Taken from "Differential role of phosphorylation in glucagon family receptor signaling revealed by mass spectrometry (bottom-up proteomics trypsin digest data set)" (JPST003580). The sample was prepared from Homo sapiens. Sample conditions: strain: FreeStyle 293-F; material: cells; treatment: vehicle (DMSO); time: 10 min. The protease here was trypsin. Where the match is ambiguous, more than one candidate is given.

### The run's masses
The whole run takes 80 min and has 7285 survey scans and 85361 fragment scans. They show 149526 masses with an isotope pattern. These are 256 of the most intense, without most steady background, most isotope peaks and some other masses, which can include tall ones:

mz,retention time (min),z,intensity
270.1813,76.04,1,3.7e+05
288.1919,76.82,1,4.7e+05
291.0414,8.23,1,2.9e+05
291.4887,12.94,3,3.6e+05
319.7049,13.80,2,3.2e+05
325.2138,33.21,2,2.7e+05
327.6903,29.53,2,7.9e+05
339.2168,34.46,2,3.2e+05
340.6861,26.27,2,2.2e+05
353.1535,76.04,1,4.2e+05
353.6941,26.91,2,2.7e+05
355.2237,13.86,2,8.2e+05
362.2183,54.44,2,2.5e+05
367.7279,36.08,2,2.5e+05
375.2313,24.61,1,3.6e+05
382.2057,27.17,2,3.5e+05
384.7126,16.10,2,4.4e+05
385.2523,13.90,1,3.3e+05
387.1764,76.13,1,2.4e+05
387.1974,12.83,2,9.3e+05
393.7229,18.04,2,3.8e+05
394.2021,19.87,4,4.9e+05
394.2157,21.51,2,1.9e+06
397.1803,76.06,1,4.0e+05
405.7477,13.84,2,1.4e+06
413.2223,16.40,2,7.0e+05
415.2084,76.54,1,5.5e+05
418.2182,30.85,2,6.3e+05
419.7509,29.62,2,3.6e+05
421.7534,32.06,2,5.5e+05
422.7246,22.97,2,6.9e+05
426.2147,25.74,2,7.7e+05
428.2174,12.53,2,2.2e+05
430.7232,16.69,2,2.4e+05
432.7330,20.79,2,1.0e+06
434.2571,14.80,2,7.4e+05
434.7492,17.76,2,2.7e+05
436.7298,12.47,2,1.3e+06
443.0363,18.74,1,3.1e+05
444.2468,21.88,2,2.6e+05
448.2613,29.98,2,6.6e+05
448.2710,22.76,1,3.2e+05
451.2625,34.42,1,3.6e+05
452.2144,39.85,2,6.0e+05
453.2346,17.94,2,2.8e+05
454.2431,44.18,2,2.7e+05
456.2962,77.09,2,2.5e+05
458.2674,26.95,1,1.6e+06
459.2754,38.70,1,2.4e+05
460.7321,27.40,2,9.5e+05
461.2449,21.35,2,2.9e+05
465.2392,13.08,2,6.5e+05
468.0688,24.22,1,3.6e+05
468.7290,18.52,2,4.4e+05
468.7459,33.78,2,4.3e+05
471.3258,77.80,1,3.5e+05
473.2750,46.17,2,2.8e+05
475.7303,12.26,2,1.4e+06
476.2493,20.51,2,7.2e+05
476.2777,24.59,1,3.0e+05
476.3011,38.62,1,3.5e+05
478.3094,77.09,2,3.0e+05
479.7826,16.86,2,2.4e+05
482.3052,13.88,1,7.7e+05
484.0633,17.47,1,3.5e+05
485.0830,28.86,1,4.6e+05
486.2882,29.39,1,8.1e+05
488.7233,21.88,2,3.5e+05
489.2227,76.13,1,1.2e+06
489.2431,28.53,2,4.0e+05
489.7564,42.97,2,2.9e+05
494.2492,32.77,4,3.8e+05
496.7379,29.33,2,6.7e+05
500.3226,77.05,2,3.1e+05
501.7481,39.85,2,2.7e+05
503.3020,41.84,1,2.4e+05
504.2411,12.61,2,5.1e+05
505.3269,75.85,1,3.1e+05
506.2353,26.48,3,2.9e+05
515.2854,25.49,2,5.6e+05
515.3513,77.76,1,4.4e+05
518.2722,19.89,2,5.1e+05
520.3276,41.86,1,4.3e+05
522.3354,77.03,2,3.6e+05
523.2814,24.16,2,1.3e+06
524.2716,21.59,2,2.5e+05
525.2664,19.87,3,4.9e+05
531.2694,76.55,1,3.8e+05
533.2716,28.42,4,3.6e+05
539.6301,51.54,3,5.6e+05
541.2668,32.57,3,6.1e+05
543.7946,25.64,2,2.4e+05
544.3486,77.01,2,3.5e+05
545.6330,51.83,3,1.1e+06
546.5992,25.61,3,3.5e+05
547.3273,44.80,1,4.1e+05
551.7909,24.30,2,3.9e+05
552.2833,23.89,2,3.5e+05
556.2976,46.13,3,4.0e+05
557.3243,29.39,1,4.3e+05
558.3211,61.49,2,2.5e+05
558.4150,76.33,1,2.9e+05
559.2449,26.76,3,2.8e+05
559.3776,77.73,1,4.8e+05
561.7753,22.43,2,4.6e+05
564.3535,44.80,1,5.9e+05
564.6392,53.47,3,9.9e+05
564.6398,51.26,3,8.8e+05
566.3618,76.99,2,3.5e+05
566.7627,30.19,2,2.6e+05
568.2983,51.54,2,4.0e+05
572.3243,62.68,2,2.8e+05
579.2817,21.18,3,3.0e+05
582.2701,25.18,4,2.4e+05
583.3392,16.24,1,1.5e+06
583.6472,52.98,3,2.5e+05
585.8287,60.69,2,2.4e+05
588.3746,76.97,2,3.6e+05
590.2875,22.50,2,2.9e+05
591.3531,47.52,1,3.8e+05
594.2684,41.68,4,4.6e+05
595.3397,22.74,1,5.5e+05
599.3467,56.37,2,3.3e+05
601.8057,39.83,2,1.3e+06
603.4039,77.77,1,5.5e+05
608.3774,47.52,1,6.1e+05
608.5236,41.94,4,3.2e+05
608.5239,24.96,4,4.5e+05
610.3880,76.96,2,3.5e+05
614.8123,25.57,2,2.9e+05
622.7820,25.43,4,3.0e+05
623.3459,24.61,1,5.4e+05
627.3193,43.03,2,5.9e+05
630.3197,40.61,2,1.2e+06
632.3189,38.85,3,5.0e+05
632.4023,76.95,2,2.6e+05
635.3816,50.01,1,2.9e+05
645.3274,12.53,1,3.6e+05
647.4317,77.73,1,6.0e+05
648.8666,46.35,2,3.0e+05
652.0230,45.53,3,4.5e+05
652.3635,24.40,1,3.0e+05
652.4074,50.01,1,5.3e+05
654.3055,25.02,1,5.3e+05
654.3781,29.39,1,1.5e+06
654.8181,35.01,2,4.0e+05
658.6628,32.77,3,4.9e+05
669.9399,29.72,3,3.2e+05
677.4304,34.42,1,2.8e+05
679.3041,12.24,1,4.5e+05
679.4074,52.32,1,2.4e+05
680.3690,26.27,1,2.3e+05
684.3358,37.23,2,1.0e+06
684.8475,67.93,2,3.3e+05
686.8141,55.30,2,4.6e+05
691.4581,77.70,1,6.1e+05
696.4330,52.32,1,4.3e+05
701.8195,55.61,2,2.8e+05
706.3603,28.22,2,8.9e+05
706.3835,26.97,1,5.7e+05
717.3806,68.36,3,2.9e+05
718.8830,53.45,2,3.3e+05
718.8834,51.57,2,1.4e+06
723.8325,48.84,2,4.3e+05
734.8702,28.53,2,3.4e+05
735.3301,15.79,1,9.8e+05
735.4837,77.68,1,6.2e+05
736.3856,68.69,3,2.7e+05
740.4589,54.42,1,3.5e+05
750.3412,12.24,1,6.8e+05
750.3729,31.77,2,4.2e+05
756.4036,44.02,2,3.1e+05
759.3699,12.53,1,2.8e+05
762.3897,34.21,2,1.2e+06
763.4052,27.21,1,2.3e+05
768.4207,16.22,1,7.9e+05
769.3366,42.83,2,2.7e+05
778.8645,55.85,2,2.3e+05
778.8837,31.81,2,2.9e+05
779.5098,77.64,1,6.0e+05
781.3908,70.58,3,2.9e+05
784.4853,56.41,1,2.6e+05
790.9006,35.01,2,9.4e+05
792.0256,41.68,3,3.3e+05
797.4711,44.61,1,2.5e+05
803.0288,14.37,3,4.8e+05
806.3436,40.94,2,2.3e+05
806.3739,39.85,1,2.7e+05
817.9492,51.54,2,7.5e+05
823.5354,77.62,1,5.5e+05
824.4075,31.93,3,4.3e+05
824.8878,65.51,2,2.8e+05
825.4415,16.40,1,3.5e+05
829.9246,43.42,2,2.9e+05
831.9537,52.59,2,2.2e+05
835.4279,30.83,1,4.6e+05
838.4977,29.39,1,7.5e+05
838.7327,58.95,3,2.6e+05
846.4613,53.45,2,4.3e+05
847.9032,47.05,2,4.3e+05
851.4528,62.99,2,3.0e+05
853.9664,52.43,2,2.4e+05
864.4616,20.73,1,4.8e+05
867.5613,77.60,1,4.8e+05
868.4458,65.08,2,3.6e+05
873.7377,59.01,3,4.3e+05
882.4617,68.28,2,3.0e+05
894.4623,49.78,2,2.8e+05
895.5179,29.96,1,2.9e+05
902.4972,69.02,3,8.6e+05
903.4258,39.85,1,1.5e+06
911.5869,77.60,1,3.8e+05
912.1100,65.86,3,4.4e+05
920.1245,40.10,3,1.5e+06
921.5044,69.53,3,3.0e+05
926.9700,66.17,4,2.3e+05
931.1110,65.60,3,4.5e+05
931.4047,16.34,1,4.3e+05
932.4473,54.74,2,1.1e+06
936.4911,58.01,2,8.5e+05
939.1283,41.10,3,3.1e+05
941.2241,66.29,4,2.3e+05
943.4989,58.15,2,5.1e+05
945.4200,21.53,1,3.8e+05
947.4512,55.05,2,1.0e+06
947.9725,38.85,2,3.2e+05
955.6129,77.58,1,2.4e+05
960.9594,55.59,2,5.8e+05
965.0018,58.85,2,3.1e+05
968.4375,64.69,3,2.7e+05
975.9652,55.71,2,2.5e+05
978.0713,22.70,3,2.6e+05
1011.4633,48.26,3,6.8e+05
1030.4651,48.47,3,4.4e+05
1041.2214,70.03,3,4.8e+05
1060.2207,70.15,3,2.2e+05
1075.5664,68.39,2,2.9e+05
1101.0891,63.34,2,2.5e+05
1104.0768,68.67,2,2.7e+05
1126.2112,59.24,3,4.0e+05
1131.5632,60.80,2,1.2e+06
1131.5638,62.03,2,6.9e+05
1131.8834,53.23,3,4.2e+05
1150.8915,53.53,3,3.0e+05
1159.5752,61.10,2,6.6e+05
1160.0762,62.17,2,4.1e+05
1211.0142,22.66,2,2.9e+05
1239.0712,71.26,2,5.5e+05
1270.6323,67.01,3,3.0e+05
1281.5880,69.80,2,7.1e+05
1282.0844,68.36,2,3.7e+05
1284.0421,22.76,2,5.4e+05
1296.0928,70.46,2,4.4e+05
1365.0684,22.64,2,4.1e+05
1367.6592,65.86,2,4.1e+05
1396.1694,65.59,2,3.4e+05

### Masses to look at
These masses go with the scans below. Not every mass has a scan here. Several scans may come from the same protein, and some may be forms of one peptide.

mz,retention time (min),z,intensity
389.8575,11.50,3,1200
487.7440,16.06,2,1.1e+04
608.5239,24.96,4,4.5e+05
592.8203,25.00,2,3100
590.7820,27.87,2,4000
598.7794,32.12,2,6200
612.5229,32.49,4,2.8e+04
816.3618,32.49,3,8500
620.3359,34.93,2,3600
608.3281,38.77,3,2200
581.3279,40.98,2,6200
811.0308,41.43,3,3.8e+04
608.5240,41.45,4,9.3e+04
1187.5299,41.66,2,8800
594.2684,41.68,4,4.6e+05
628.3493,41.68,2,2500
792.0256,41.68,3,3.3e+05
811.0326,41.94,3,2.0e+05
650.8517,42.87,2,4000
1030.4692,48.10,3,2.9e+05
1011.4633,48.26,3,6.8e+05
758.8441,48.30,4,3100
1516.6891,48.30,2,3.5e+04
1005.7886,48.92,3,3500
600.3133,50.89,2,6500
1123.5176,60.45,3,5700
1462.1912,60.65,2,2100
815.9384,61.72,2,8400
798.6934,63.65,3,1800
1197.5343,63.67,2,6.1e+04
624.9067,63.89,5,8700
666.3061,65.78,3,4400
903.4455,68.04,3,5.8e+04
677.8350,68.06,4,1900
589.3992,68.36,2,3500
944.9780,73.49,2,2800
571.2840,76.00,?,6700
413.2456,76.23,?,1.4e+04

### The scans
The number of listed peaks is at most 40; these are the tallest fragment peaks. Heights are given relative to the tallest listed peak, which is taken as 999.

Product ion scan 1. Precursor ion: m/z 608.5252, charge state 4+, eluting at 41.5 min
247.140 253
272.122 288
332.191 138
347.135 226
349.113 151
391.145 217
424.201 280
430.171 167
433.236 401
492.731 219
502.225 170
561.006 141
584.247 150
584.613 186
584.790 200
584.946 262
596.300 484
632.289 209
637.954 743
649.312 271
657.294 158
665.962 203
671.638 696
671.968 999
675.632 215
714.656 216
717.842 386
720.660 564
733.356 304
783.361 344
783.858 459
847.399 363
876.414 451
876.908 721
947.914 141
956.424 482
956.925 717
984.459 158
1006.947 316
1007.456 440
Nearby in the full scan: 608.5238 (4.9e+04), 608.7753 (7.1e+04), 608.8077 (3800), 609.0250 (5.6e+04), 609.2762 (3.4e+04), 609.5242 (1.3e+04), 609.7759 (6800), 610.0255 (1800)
First choice: unidentified

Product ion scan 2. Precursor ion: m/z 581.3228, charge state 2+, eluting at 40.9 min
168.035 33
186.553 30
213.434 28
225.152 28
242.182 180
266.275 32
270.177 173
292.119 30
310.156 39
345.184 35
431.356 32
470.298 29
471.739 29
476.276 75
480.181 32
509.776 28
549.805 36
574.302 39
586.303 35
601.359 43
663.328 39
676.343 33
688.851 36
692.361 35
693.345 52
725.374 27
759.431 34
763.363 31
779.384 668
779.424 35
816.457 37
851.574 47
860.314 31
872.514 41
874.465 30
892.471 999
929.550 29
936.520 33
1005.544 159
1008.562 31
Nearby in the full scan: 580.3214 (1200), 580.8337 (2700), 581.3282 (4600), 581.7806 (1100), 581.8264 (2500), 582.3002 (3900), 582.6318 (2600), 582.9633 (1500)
First choice: (+57.02)-VLISTDLTSR
How sure: fairly high
Runners-up: none found
Assigned peaks: 242.182 a2, 270.177 b2, 345.184 y3-H2O, 470.298 b4, 476.276 y4, 692.361 y6, 779.384 y7, 874.465 y8-H2O, 892.471 y8, 1005.544 y9

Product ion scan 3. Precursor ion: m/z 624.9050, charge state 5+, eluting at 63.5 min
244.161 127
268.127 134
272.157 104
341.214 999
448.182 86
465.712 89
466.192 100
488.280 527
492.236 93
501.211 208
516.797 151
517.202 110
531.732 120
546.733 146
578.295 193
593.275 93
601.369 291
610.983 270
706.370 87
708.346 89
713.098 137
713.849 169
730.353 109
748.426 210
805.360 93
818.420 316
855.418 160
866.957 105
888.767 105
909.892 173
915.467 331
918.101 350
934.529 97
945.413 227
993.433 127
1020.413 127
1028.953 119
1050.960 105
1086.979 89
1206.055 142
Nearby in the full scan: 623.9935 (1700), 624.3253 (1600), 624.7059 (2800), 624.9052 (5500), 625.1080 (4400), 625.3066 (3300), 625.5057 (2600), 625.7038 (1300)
First choice: unknown

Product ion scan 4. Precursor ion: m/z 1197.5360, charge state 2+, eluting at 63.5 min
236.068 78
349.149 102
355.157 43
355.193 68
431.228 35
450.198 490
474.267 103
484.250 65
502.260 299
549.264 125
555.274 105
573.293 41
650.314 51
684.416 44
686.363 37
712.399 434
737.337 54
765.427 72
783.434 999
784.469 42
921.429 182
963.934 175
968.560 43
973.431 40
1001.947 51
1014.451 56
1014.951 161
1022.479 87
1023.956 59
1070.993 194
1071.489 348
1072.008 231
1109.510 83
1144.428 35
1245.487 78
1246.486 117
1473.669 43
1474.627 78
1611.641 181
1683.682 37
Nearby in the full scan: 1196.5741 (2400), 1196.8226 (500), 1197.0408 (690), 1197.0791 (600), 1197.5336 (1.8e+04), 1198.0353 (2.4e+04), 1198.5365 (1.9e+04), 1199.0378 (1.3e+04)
First choice: APSVFPLAPC(+57.02)C(+57.02)GDTPSSTVTLGC(+57.02)
How sure: high
Runners-up: none found
Assigned peaks: 236.068 y2, 349.149 y3, 355.193 b4, 431.228 internal PSVF, 450.198 y4, 474.267 a5, 484.250 b5-H2O, 502.260 b5, 549.264 y5, 650.314 y6, 712.399 b7, 737.337 y7, 765.427 b8-H2O, 783.434 b8, 921.429 y9, 1022.479 y10, 1611.641 y15

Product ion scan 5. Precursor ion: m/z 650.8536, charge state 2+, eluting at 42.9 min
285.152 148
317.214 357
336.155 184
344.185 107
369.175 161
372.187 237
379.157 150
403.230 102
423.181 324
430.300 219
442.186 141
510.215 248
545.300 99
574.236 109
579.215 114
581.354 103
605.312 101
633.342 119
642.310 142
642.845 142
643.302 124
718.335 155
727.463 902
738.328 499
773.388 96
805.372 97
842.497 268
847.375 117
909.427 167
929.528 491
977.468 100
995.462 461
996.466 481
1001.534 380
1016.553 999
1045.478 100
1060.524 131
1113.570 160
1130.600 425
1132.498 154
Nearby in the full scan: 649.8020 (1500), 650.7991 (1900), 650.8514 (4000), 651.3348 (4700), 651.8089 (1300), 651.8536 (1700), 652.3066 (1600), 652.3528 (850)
First choice: (+57.02)-LNSSDPSLIGLK
How sure: fairly high
Runners-up: none found
Assigned peaks: 285.152 b2, 317.214 y3, 344.185 a3, 372.187 b3, 430.300 y4, 442.186 b4-NH3, 574.236 b5, 727.463 y7, 842.497 y8, 929.528 y9, 1016.553 y10, 1113.570 y11-NH3, 1130.600 y11

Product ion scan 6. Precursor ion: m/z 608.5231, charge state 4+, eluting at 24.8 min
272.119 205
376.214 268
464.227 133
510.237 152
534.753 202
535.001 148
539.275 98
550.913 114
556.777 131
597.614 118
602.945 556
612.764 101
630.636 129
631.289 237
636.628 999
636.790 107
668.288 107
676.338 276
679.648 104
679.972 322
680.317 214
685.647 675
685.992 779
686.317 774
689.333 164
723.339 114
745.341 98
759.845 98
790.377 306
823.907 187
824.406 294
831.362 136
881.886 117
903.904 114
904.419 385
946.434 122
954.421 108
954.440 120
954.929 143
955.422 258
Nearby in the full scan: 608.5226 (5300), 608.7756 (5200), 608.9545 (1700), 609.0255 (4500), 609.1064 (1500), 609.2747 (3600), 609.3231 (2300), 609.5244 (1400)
First choice: unidentified

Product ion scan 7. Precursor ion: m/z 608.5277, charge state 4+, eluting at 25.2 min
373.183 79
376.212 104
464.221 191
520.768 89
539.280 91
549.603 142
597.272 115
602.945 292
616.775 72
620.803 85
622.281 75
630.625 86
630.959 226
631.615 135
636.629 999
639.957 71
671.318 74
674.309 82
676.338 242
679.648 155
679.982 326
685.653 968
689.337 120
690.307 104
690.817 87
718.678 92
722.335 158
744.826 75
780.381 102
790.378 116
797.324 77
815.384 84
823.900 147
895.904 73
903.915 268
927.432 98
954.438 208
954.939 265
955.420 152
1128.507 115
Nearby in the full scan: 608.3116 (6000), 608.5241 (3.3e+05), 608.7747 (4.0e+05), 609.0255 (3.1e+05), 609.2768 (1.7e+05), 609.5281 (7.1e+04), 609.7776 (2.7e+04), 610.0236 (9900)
First choice: (+57.02)-GDVFTC(+57.02)SVMHEALHNHYTQK
How sure: very low
Runners-up: none found
Assigned peaks: 376.212 y3, 464.221 y7(2+), 520.768 y8(2+), 539.280 y4, 620.803 y10(2+), 631.615 b16(3+), 676.338 y5, 689.337 y11(2+), 790.378 y6, 927.432 y7

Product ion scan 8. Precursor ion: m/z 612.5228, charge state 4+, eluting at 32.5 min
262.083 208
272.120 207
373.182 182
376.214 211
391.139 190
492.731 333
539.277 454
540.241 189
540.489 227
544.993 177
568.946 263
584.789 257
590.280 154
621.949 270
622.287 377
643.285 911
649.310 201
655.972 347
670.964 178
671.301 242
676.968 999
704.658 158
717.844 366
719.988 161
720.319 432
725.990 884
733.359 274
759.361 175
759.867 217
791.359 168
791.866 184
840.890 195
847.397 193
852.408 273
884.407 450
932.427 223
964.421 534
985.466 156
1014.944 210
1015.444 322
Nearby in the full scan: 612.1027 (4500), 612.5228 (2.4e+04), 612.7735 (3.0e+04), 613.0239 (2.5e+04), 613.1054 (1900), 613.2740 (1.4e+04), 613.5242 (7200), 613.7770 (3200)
First choice: GDVFTC(+57.02)SVM(+15.99)HEALHNH(+57.02)YTQK
How sure: fairly high
Runners-up: none found
Assigned peaks: 262.083 internal TC(+57.02), 272.120 b3, 376.214 y3, 492.731 y7(2+), 539.277 y4, 584.789 y9(2+), 643.285 y15(3+), 649.310 y10(2+), 676.968 y16(3+), 717.844 y11(2+), 725.990 y17(3+), 733.359 y5, 759.361 y12-CH4SO(2+), 759.867 y12-CH4SO(2+)+i, 791.359 y12(2+), 791.866 y12(2+)+i, 840.890 y13(2+), 847.397 y6, 852.408 y14-CH4SO(2+), 884.407 y14(2+), 932.427 y15-CH4SO(2+), 964.421 y15(2+), 1014.944 y16(2+), 1015.444 y16(2+)+i

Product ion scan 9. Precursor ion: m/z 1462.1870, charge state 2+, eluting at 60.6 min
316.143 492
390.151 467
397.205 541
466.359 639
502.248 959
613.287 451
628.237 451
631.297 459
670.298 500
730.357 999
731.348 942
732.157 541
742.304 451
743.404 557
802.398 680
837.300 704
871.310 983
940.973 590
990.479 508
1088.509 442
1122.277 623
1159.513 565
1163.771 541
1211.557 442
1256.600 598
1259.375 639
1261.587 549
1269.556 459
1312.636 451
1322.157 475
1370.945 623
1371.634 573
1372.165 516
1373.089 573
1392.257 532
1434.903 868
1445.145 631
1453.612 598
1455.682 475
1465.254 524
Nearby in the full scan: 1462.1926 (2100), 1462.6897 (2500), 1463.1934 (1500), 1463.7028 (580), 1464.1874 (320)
First choice: VSDTVVEPYNATLSVHQLVENTDETY
How sure: low
Runners-up: none found
Assigned peaks: 502.248 b5, 628.237 y5, 730.357 b7, 742.304 y6, 871.310 y7, 990.479 b9, 1088.509 y19-H2O(2+), 1211.557 y10, 1256.600 b23(2+), 1312.636 b24-NH3(2+), 1371.634 b25(2+)

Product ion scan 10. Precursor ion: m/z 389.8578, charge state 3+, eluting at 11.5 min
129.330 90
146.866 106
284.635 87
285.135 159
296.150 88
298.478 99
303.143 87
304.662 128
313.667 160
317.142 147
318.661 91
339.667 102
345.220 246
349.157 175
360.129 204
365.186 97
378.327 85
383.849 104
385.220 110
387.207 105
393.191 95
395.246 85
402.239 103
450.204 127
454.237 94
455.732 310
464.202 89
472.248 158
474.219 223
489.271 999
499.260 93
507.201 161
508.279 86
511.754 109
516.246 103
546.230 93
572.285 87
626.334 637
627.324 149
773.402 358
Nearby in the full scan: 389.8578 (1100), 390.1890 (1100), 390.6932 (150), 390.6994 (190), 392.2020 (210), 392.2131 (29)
First choice: EQHFHSQVR
How sure: high
Runners-up: none found
Assigned peaks: 285.135 internal HF, 304.662 y5-H2O(2+), 313.667 y5(2+), 383.849 precursor-H2O(3+), 385.220 y3-NH3, 387.207 y6(2+), 402.239 y3, 455.732 y7(2+), 472.248 y4-NH3, 489.271 y4, 626.334 y5, 773.402 y6

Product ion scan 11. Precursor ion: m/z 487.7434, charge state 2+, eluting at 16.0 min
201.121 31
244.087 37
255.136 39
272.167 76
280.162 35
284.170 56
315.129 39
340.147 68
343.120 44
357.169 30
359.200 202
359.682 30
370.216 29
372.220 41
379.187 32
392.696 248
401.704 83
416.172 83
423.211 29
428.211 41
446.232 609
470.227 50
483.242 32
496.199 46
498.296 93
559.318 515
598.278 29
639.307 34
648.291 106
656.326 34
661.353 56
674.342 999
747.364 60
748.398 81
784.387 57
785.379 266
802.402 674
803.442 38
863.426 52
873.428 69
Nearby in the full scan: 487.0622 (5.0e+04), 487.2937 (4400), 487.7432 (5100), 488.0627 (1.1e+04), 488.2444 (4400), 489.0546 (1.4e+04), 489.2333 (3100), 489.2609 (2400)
First choice: TAQDLSSPR
How sure: high
Runners-up: none found
Assigned peaks: 201.121 internal LS, 272.167 y2, 280.162 y5(2+), 315.129 internal AQD, 359.200 y3, 392.696 y7-H2O(2+), 401.704 y7(2+), 416.172 b4, 428.211 y8-H2O(2+), 446.232 y4, 559.318 y5, 598.278 b6-H2O, 656.326 y6-H2O, 674.342 y6, 784.387 y7-H2O, 785.379 y7-NH3, 802.402 y7, 873.428 y8

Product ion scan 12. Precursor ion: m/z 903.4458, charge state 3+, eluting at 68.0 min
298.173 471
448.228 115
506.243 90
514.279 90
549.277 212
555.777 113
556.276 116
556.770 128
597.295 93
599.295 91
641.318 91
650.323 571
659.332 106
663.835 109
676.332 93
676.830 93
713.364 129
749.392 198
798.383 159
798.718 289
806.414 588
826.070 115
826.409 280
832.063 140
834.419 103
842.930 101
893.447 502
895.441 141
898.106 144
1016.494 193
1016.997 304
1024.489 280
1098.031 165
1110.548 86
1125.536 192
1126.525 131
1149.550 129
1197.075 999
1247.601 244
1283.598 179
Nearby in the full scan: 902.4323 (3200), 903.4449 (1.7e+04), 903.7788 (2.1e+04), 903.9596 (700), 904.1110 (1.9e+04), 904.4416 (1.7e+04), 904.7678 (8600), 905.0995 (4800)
First choice: LTTPTYGDLNHLVSATMSGVTTC(+57.02)LR
How sure: high
Runners-up: none found
Assigned peaks: 298.173 b3-H2O, 448.228 y3, 514.279 b5, 549.277 y4, 650.323 y5, 659.332 b6-H2O, 663.835 b12(2+), 713.364 b13(2+), 749.392 y6, 798.383 y22(3+), 798.718 y22(3+)+i, 806.414 y7, 832.063 y23(3+), 834.419 b16-NH3(2+), 842.930 b16(2+), 893.447 y8, 1016.494 y19(2+), 1016.997 y19(2+)+i, 1024.489 y9, 1098.031 y20(2+), 1125.536 y10, 1197.075 y22(2+), 1247.601 y23(2+), 1283.598 y12

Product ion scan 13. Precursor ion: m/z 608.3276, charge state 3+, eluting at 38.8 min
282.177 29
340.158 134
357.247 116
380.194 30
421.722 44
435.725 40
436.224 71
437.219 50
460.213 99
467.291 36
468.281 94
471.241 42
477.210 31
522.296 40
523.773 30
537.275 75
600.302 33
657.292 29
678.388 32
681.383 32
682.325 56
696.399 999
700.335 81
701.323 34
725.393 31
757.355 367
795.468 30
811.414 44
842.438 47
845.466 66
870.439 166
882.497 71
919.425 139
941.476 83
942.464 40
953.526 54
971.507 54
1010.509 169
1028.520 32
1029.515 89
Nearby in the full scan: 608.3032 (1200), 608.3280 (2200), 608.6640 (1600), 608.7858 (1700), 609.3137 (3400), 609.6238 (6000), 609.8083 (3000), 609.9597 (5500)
First choice: (+57.02)-AAVHTYGIASVPNQPLK
How sure: low
Runners-up: AAVH(+57.02)TYGIASVPNQPLK, very low
Assigned peaks for the first candidate: 340.158 internal PNQ, 357.247 y3, 435.725 b8(2+), 436.224 b4, 467.291 y4-H2O, 468.281 y4-NH3, 471.241 b9(2+), 537.275 b5, 682.325 b6-H2O, 696.399 y6, 700.335 b6, 757.355 b7, 795.468 y7, 870.439 b8, 882.497 y8, 941.476 b9, 953.526 y9, 1010.509 b10-H2O, 1028.520 b10

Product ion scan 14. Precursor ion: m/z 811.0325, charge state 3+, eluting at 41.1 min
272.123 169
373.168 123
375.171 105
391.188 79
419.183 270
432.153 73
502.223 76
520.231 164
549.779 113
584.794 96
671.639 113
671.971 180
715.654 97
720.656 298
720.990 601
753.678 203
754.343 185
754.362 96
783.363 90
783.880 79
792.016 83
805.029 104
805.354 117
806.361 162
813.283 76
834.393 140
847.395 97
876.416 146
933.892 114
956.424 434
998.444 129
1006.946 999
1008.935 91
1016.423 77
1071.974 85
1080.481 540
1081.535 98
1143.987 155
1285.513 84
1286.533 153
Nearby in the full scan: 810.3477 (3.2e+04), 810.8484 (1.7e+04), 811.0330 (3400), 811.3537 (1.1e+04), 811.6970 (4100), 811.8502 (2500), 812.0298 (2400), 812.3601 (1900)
First choice: GDVFTC(+57.02)SVMHEALHNH(+57.02)YTQK
How sure: very low
Runners-up: none found
Assigned peaks: 272.123 b3, 419.183 b4, 502.223 b5-H2O, 520.231 b5, 584.794 y9(2+), 720.656 y17(3+), 720.990 y17(3+)+i, 753.678 y18(3+), 783.363 y12(2+), 792.016 y19(3+), 805.029 precursor-H2O(3+), 805.354 precursor-NH3(3+), 847.395 y6, 876.416 y14(2+), 956.424 y15(2+), 998.444 y16-NH3(2+), 1006.946 y16(2+), 1071.974 y17-NH3(2+), 1080.481 y17(2+)

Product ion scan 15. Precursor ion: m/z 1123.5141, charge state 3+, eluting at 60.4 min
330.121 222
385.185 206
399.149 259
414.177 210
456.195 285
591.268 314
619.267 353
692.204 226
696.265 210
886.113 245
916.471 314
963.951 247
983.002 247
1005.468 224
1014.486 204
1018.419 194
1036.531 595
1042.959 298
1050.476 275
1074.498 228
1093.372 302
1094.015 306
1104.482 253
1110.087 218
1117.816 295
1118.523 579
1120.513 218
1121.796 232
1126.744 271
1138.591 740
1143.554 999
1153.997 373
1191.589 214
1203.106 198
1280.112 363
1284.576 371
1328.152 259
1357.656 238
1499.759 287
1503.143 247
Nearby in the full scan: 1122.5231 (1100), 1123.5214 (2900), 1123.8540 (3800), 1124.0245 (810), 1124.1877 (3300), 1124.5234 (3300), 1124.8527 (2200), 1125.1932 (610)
First choice: EAESC(+57.02)DC(+57.02)LQGFQLTH(+57.02)SLGGGTGSGMGTLLISK
How sure: very low
Runners-up: EAESC(+57.02)DC(+57.02)LQGFQLTHSLGGGTGSGM(+57.02)GTLLISK, very low
Assigned peaks for the first candidate: 399.149 b4-H2O, 1036.531 y21(2+), 1093.372 b9, 1110.087 y22(2+), 1138.591 y23(2+), 1503.143 b29-NH3(2+)

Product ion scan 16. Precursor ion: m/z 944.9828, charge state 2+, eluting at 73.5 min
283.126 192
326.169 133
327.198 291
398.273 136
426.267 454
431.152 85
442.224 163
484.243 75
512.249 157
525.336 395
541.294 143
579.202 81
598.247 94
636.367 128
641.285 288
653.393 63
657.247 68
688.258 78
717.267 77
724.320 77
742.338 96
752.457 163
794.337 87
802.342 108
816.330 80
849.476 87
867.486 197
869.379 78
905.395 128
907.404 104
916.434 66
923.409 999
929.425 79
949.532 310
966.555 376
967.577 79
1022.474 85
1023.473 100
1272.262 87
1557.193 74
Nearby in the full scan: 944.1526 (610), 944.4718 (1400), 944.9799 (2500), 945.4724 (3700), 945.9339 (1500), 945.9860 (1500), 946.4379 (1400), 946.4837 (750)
First choice: VNLVVNLDVPLDWETY
How sure: high
Runners-up: none found
Assigned peaks: 283.126 y2, 326.169 internal PLD, 327.198 b3, 398.273 a4, 426.267 b4, 431.152 internal DWE, 442.224 internal VNLD, 512.249 internal PLDW, 525.336 b5, 598.247 y4, 641.285 internal PLDWE, 742.338 internal PLDWET, 752.457 b7, 849.476 b8-H2O, 867.486 b8, 905.395 y7-H2O, 923.409 y7, 949.532 b9-NH3, 966.555 b9, 1022.474 y8, 1023.473 y8+i

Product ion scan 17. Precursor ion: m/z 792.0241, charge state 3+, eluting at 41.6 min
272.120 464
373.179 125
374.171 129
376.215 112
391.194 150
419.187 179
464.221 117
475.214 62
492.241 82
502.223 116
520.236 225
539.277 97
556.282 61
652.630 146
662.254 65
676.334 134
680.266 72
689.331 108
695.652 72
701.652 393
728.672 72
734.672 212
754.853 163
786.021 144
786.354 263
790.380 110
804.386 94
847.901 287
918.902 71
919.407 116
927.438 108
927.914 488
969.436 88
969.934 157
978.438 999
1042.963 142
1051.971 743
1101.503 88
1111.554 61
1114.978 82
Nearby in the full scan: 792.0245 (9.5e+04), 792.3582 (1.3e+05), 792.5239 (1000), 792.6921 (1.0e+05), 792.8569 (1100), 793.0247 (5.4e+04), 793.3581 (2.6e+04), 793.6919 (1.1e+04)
Compared with scan 8, the neutral mass is about 73.01 Da lighter. Recurring here: scan 8's b3, y3 and y4. Shifted by that mass, divided by the ion's charge: scan 8's y12(2+) to 754.853, y13(2+) to 804.386, y14(2+) to 847.901, y15(2+) to 927.914, y16(2+) to 978.438.
First choice: GDVFTC(+57.02)SVMHEALHNHYTQK
How sure: high
Runners-up: none found
Assigned peaks: 272.120 b3, 376.215 y3, 391.194 a4, 419.187 b4, 464.221 y7(2+), 492.241 a5, 502.223 b5-H2O, 520.236 b5, 539.277 y4, 556.282 y9(2+), 662.254 b6-H2O, 676.334 y5, 680.266 b6, 689.331 y11(2+), 701.652 y17(3+), 734.672 y18(3+), 754.853 y12(2+), 786.021 precursor-H2O(3+), 786.354 precursor-NH3(3+), 790.380 y6, 804.386 y13(2+), 847.901 y14(2+), 918.902 y15-H2O(2+), 919.407 y15-NH3(2+), 927.438 y7, 927.914 y15(2+), 969.436 y16-H2O(2+), 969.934 y16-NH3(2+), 978.438 y16(2+), 1042.963 y17-H2O(2+), 1051.971 y17(2+), 1101.503 y18(2+), 1111.554 y9

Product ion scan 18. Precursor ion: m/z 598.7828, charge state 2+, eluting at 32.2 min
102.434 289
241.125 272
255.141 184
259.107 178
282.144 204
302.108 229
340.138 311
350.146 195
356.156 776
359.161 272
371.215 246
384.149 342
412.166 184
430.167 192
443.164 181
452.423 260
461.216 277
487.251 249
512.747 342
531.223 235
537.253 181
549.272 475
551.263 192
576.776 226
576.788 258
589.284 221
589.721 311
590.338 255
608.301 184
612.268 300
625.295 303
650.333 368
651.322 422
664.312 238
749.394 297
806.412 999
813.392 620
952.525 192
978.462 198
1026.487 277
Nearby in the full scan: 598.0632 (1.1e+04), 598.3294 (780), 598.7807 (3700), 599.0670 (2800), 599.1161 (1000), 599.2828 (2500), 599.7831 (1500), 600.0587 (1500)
Against scan 12, this peptide measures about 1511.76 Da lighter. Shared peaks include that scan's y4, y5, y6 and y7.
First choice: ATMSGVTTC(+57.02)LR
How sure: high
Runners-up: none found
Assigned peaks: 430.167 b5-H2O, 512.747 y9(2+), 549.272 y4, 650.333 y5, 749.394 y6, 806.412 y7

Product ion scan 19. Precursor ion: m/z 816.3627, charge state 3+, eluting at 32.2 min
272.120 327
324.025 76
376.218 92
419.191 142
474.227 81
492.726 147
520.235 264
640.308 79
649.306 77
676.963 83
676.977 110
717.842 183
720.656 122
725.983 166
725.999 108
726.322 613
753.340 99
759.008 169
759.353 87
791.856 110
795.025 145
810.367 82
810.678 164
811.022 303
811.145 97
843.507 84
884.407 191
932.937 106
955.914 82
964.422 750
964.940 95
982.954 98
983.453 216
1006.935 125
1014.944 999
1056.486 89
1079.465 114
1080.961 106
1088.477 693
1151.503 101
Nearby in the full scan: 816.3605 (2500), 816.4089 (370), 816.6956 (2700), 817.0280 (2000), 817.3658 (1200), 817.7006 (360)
First choice: GDVFTC(+57.02)SVM(+15.99)HEALHNH(+57.02)YTQK
How sure: very low
Runners-up: GDVFTC(+57.02)SVM(+15.99)HEALH(+57.02)NHYTQK, very low
Assigned peaks for the first candidate: 272.120 b3, 376.218 y3, 419.191 b4, 492.726 y7(2+), 520.235 b5, 640.308 y10-H2O(2+), 649.306 y10(2+), 717.842 y11(2+), 725.983 y17(3+), 759.008 y18(3+), 795.025 precursor-CH4SO(3+), 810.367 precursor-H2O(3+), 810.678 precursor-NH3(3+), 884.407 y14(2+), 955.914 y15-NH3(2+), 964.422 y15(2+), 1014.944 y16(2+), 1056.486 y17-CH4SO(2+), 1079.465 y17-H2O(2+), 1088.477 y17(2+)

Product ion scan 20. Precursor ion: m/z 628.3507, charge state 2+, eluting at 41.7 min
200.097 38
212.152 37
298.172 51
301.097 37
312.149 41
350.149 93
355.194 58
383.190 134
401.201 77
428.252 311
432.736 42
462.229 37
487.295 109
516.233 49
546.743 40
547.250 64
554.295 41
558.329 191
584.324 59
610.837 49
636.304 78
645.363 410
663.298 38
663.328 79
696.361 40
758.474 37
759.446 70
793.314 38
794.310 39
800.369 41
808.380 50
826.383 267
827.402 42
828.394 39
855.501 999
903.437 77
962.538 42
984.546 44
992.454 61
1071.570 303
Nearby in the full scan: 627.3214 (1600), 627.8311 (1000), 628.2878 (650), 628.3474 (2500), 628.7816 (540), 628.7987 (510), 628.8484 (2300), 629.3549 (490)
First choice: ALSEPLSAAQLR
How sure: high
Runners-up: none found
Assigned peaks: 298.172 internal PLS, 383.190 b4-H2O, 401.201 b4, 428.252 y8(2+), 487.295 y4, 558.329 y5, 584.324 y11-NH3(2+), 645.363 y6, 855.501 y8, 984.546 y9, 1071.570 y10

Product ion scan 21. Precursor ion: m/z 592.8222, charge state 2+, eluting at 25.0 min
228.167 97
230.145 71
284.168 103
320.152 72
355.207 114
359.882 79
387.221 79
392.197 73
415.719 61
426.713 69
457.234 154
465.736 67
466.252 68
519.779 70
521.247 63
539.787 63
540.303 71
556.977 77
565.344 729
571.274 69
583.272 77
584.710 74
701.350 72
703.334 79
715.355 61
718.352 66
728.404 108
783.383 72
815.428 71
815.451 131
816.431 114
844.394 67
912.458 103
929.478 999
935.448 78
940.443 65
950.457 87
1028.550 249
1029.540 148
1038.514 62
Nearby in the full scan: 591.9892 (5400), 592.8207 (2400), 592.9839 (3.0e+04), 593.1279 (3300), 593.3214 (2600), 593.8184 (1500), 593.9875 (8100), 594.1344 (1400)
First choice: (+57.02)-VVNSYPLAHK
How sure: fairly high
Runners-up: none found
Assigned peaks: 228.167 a2, 284.168 y2, 355.207 y3, 457.234 b4, 519.779 b9(2+), 565.344 y5, 728.404 y6, 815.451 y7, 912.458 y8-NH3, 929.478 y8, 1028.550 y9, 1038.514 b9

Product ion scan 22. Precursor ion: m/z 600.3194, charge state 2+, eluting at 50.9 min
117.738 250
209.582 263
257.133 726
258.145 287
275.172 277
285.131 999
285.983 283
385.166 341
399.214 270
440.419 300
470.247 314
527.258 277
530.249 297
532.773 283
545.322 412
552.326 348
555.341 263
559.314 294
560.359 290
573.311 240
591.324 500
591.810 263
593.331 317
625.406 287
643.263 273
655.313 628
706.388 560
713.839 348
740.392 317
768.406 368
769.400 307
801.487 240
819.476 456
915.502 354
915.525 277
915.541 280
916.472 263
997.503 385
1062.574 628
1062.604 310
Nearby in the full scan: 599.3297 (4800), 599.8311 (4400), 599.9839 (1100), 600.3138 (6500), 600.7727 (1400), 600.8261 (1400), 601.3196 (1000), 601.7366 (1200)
First choice: HFLEQLLDGK
How sure: high
Runners-up: none found
Assigned peaks: 257.133 a2, 285.131 b2, 527.258 b4, 545.322 y5, 591.324 precursor-H2O(2+), 591.810 precursor-NH3(2+), 655.313 b5, 768.406 b6, 915.502 y8, 1062.574 y9

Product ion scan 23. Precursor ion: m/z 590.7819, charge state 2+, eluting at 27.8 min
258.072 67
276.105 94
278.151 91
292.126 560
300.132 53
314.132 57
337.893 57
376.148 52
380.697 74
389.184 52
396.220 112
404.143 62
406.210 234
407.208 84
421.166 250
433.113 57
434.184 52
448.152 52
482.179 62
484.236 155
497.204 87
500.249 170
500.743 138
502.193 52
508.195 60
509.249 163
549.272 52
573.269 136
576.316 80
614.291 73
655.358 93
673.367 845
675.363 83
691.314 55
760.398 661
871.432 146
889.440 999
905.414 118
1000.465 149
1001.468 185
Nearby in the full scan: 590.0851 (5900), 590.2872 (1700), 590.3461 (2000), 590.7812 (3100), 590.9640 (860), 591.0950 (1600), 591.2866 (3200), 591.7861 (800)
First choice: YQESPGIQMK
How sure: high
Runners-up: none found
Assigned peaks: 278.151 y2, 292.126 b2, 314.132 internal ESP, 380.697 y7(2+), 389.184 y3-NH3, 396.220 internal PGIQ, 404.143 b3-NH3, 406.210 y3, 421.166 b3, 500.249 y9-H2O(2+), 500.743 y9-NH3(2+), 508.195 b4, 509.249 y9(2+), 576.316 y5, 673.367 y6, 760.398 y7, 871.432 y8-H2O, 889.440 y8, 1000.465 y9-NH3, 1001.468 y9-NH3+i

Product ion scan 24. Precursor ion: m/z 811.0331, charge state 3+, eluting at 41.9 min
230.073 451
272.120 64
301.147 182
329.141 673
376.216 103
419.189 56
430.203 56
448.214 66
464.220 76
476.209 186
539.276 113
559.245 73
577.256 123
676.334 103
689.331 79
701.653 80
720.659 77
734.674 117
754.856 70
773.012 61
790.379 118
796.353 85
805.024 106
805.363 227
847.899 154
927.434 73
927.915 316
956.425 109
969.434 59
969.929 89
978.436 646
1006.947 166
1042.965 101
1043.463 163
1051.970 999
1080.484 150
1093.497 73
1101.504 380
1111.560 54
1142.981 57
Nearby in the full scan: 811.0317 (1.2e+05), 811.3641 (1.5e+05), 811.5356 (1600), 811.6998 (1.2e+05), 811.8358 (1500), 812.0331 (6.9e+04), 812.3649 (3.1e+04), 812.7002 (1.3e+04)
Against scan 17, the neutral mass is about 57.03 Da heavier. Recurring here: that scan's y12(2+), y14(2+), y15(2+), y16(2+), y17(2+), y17(3+), y18(2+) and y18(3+). Shifted by that mass: that scan's b3 to 329.141, b4 to 476.209, b5 to 577.256.
First choice: (+57.02)-GDVFTC(+57.02)SVMHEALHNHYTQK
How sure: medium
Runners-up: none found
Assigned peaks: 230.073 b2, 301.147 a3, 329.141 b3, 376.216 y3, 448.214 a4, 464.220 y7(2+), 476.209 b4, 539.276 y4, 559.245 b5-H2O, 577.256 b5, 676.334 y5, 689.331 y11(2+), 701.653 y17(3+), 734.674 y18(3+), 754.856 y12(2+), 773.012 y19(3+), 790.379 y6, 805.024 precursor-H2O(3+), 805.363 precursor-H2O(3+)+i, 847.899 y14(2+), 927.434 y7, 927.915 y15(2+), 969.434 y16-H2O(2+), 969.929 y16-NH3(2+), 978.436 y16(2+), 1042.965 y17-H2O(2+), 1043.463 y17-NH3(2+), 1051.970 y17(2+), 1101.504 y18(2+), 1111.560 y9, 1142.981 b19(2+)

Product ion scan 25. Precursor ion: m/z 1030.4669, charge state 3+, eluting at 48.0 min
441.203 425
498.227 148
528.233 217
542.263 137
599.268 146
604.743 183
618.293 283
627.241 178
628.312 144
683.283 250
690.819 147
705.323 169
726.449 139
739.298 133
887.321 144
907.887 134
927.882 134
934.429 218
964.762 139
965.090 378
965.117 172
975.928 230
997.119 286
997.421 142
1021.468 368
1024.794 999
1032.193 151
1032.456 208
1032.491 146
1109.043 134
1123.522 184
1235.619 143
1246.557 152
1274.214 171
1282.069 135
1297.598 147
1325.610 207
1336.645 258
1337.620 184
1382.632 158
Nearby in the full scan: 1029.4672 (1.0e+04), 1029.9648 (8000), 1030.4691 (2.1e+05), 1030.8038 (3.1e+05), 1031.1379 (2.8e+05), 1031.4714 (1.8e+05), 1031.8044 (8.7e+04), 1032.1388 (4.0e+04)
First choice: TPQNSADC(+57.02)TYNLSSTLTLTSTQYNSH(+57.02)K
How sure: very low
Runners-up: none found
Assigned peaks: 441.203 b4, 498.227 internal PQNSA, 528.233 b5, 542.263 y4, 599.268 b6, 618.293 y10(2+), 705.323 y5, 934.429 y7, 1021.468 y8, 1024.794 precursor-NH3(3+), 1235.619 y10, 1336.645 y11

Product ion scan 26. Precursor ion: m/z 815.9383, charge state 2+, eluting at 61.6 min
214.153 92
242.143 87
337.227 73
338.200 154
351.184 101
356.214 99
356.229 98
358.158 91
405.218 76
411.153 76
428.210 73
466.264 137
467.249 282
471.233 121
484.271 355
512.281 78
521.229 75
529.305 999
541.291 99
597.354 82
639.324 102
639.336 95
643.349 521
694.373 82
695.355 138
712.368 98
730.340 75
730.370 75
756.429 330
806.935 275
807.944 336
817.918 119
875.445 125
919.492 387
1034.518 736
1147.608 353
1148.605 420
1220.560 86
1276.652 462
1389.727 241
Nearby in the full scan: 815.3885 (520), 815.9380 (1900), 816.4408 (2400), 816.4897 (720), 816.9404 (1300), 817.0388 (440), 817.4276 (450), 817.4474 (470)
First choice: QLIELDYLNPGSIR
How sure: high
Runners-up: none found
Assigned peaks: 214.153 a2, 337.227 b3-H2O, 338.200 b3-NH3, 356.214 internal LIE, 358.158 internal ELD, 466.264 b4-H2O, 467.249 b4-NH3, 484.271 b4, 512.281 y5-NH3, 529.305 y5, 597.354 b5, 643.349 y6, 694.373 b6-H2O, 695.355 b6-NH3, 756.429 y7, 806.935 precursor-H2O(2+), 875.445 b7, 919.492 y8, 1034.518 y9, 1147.608 y10, 1148.605 y10+i, 1276.652 y11, 1389.727 y12

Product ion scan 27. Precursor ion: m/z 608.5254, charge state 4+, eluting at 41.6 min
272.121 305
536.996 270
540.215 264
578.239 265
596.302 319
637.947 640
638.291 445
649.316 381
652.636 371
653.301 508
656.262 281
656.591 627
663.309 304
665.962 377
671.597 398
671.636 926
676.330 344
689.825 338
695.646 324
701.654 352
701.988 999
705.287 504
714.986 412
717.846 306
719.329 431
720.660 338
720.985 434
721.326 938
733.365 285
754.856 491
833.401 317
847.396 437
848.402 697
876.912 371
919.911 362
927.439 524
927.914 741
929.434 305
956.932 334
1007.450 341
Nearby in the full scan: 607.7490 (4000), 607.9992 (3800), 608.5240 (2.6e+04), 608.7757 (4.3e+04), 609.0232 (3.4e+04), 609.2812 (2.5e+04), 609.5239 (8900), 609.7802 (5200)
First choice: GDVFTC(+57.02)SVMHEALHNH(+57.02)YTQK
How sure: very low
Runners-up: GDVFTC(+57.02)SVMHE(+57.02)ALHNHYTQK, very low; GDVFTC(+57.02)SVMH(+57.02)EALHNHYTQK, very low
Assigned peaks for the first candidate: 272.121 b3, 637.947 y15(3+), 649.316 y10(2+), 671.636 y16(3+), 717.846 y11(2+), 720.660 y17(3+), 733.365 y5, 847.396 y6

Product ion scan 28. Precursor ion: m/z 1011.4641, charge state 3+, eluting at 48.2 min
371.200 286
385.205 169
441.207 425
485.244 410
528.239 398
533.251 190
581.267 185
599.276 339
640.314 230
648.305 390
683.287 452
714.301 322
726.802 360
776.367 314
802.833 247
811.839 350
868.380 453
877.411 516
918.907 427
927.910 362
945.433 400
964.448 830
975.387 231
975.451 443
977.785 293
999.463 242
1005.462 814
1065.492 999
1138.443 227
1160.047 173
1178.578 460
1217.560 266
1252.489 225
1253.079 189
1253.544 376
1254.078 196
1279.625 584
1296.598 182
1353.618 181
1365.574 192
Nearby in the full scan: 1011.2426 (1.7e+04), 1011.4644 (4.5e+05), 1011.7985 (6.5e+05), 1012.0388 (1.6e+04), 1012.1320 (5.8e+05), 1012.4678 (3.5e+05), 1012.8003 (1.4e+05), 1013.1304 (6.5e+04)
First choice: TPQNSADC(+57.02)TYNLSSTLTLTSTQYNSHK
How sure: fairly high
Runners-up: PTQNSADC(+57.02)TYNLSSTLTLTSTQYNSHK, very low
Assigned peaks for the first candidate: 371.200 y3, 441.207 b4, 485.244 y4, 528.239 b5, 533.251 y9(2+), 581.267 b6-H2O, 599.276 b6, 640.314 y11(2+), 648.305 y5, 714.301 b7, 776.367 y6, 877.411 y7, 945.433 y25(3+), 964.448 y8, 975.387 b9, 977.785 y26(3+), 1005.462 precursor-H2O(3+), 1065.492 y9, 1138.443 b10, 1160.047 y20(2+), 1178.578 y10, 1217.560 y21(2+), 1252.489 b11, 1253.079 y22(2+), 1279.625 y11, 1296.598 y23(2+), 1353.618 y24(2+), 1365.574 b12

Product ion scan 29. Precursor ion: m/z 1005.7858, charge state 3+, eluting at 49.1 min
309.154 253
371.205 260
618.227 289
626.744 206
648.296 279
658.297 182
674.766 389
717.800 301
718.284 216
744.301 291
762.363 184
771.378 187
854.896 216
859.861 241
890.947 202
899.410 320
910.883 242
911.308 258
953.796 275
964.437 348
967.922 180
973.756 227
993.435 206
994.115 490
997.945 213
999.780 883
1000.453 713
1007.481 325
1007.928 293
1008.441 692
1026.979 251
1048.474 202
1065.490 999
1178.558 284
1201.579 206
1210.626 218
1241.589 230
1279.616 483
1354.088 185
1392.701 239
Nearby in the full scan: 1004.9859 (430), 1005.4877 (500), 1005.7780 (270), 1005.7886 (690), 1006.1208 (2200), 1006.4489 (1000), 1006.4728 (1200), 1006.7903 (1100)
First choice: TPQN(-17.03)SADC(+57.02)TYNLSSTLTLTSTQYNSHK
How sure: very low
Runners-up: TPQNSADC(+57.02)TYN(-17.03)LSSTLTLTSTQYNSHK, very low
Assigned peaks for the first candidate: 309.154 b3-H2O, 371.205 y3, 648.296 y5, 890.947 y16(2+), 964.437 y8, 999.780 precursor-H2O(3+), 1048.474 y9-NH3, 1065.490 y9, 1178.558 y10, 1279.616 y11, 1392.701 y12

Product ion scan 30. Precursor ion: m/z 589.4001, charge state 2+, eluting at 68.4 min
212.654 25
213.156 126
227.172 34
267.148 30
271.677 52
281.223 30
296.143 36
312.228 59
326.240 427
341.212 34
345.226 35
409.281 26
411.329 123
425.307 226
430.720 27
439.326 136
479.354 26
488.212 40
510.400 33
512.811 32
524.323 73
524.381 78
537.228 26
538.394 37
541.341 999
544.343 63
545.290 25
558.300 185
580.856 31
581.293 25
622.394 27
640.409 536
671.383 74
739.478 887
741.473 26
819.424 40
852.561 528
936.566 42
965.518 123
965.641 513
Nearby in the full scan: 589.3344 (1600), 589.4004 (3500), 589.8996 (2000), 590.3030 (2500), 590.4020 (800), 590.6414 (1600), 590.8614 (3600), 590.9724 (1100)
First choice: IVLLVVPVLGR
How sure: high
Runners-up: none found
Assigned peaks: 213.156 b2, 227.172 internal LL, 312.228 internal LVV, 326.240 b3, 345.226 y3, 409.281 internal LVVP, 411.329 a4, 425.307 internal VLLV, 439.326 b4, 510.400 a5, 524.323 y5-NH3, 538.394 b5, 541.341 y5, 640.409 y6, 739.478 y7, 852.561 y8, 965.641 y9

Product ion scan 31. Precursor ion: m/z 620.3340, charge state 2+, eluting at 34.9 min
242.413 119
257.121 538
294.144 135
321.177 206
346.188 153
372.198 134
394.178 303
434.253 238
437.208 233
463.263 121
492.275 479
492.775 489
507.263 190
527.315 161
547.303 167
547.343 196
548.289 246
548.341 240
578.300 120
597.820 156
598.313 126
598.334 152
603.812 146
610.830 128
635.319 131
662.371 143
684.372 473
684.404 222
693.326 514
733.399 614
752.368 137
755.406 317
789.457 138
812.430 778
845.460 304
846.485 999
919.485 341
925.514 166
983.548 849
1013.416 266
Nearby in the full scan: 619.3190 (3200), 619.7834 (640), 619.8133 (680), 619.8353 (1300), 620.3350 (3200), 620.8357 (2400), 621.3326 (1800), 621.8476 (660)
First choice: (+57.02)-AQHLADILSSK
How sure: medium
Runners-up: none found
Assigned peaks: 257.121 b2, 321.177 y3, 394.178 b3, 434.253 y4, 437.208 internal HLAD, 492.275 y9(2+), 492.775 y9(2+)+i, 507.263 b4, 547.303 y10-H2O(2+), 547.343 y5, 578.300 b5, 662.371 y6, 693.326 b6, 733.399 y7, 846.485 y8, 919.485 b8, 983.548 y9

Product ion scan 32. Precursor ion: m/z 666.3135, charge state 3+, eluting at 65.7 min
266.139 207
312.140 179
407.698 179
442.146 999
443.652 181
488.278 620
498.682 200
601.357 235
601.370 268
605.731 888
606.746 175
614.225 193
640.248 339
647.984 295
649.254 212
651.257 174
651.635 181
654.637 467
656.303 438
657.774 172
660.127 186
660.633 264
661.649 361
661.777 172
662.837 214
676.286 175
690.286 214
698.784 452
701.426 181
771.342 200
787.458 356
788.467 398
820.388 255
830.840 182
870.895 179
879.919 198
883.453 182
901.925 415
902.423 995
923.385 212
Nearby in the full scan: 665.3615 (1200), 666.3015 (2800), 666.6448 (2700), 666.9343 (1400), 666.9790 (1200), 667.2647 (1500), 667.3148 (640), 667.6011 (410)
First choice: GHYTEGAELVDSVLDVVR, carrying a potassium ion in place of a proton (+37.956 Da) at an undetermined site
How sure: low
Runners-up: none found
Assigned peaks: 442.146 b8(2+), 488.278 y4, 498.682 b9(2+), 601.370 y5, 605.731 b11(2+), 640.248 b12-H2O(2+), 649.254 b12(2+), 660.633 precursor-NH3(3+), 698.784 b13(2+), 787.458 y7, 820.388 y15(2+), 901.925 y16(2+)

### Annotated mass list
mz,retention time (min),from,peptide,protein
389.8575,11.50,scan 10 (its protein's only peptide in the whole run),EQHFHSQVR,LMBR1 (rests on one peptide)
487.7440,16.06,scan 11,TAQDLSSPR,DDX20
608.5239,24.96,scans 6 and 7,(+57.02)-GDVFTC(+57.02)SVMHEALHNHYTQK (only a guess),-
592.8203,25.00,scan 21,(+57.02)-VVNSYPLAHK,DDX20
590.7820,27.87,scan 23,YQESPGIQMK,DDX20
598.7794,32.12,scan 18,ATMSGVTTC(+57.02)LR,TUBB (or a close relative)
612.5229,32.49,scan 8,GDVFTC(+57.02)SVM(+15.99)HEALHNH(+57.02)YTQK,-
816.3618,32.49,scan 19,GDVFTC(+57.02)SVM(+15.99)HEALHNH(+57.02)YTQK (only a guess),-
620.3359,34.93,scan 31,(+57.02)-AQHLADILSSK (uncertain),"DDX20, if the peptide is right"
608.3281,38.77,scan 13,(+57.02)-AAVHTYGIASVPNQPLK (uncertain),"DDX20, if the peptide is right"
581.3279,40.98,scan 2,(+57.02)-VLISTDLTSR,DDX20
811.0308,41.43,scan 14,GDVFTC(+57.02)SVMHEALHNH(+57.02)YTQK (only a guess),-
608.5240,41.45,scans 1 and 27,GDVFTC(+57.02)SVMHEALHNH(+57.02)YTQK (only a guess),-
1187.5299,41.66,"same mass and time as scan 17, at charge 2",GDVFTC(+57.02)SVMHEALHNHYTQK,-
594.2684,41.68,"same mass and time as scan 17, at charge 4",GDVFTC(+57.02)SVMHEALHNHYTQK,-
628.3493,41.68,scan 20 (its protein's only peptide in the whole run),ALSEPLSAAQLR,CHPT1 (rests on one peptide)
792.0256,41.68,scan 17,GDVFTC(+57.02)SVMHEALHNHYTQK,-
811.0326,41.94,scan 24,(+57.02)-GDVFTC(+57.02)SVMHEALHNHYTQK (uncertain),-
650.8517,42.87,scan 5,(+57.02)-LNSSDPSLIGLK,DDX20
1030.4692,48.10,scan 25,TPQNSADC(+57.02)TYNLSSTLTLTSTQYNSH(+57.02)K (only a guess),-
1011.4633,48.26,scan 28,TPQNSADC(+57.02)TYNLSSTLTLTSTQYNSHK,-
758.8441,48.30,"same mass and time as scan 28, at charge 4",TPQNSADC(+57.02)TYNLSSTLTLTSTQYNSHK,-
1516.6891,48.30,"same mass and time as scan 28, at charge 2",TPQNSADC(+57.02)TYNLSSTLTLTSTQYNSHK,-
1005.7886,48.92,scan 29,TPQN(-17.03)SADC(+57.02)TYNLSSTLTLTSTQYNSHK (only a guess),-
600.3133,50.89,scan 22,HFLEQLLDGK,BTAF1
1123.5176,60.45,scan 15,EAESC(+57.02)DC(+57.02)LQGFQLTH(+57.02)SLGGGTGSGMGTLLISK (only a guess),"TUBB (or a close relative), if the peptide is right"
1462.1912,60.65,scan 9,VSDTVVEPYNATLSVHQLVENTDETY (uncertain),"TUBB (or a close relative), if the peptide is right"
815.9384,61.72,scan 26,QLIELDYLNPGSIR,DDX20
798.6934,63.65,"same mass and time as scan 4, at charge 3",APSVFPLAPC(+57.02)C(+57.02)GDTPSSTVTLGC(+57.02),-
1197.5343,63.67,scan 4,APSVFPLAPC(+57.02)C(+57.02)GDTPSSTVTLGC(+57.02),-
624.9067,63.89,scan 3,not assigned,-
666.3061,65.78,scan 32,GHYTEGAELVDSVLDVVR with a potassium ion in place of a proton (+37.956 Da); the site is not settled (only a guess),"TUBB (or a close relative), if the peptide is right"
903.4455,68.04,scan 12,LTTPTYGDLNHLVSATMSGVTTC(+57.02)LR,TUBB (or a close relative)
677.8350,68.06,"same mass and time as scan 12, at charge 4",LTTPTYGDLNHLVSATMSGVTTC(+57.02)LR,TUBB (or a close relative)
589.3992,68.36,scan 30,IVLLVVPVLGR,BTAF1
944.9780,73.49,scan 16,VNLVVNLDVPLDWETY,DDX20
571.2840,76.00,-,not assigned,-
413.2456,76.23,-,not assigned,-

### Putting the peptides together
- Scans 2, 5, 11, 16, 21, 23 and 26: 7 peptides of Probable ATP-dependent RNA helicase DDX20 (DDX20, Q9UHI6). These scans cover residues 42-50, 193-206, 266-277, 282-291, 362-371, 378-393 and 711-720 of its 824 residues. Scans 13 and 31 may belong here too.
- Scans 12 and 18: 2 peptides of Tubulin beta chain (TUBB, P07437). These scans cover residues 217-241 of its 444 residues. Each could also come from a close relative. Scans 9, 15 and 32 may belong here too.
- Scans 22 and 30: 2 peptides of TATA-binding protein-associated factor 172 (BTAF1, O14981). These scans cover residues 1184-1194 and 1242-1251 of its 1849 residues.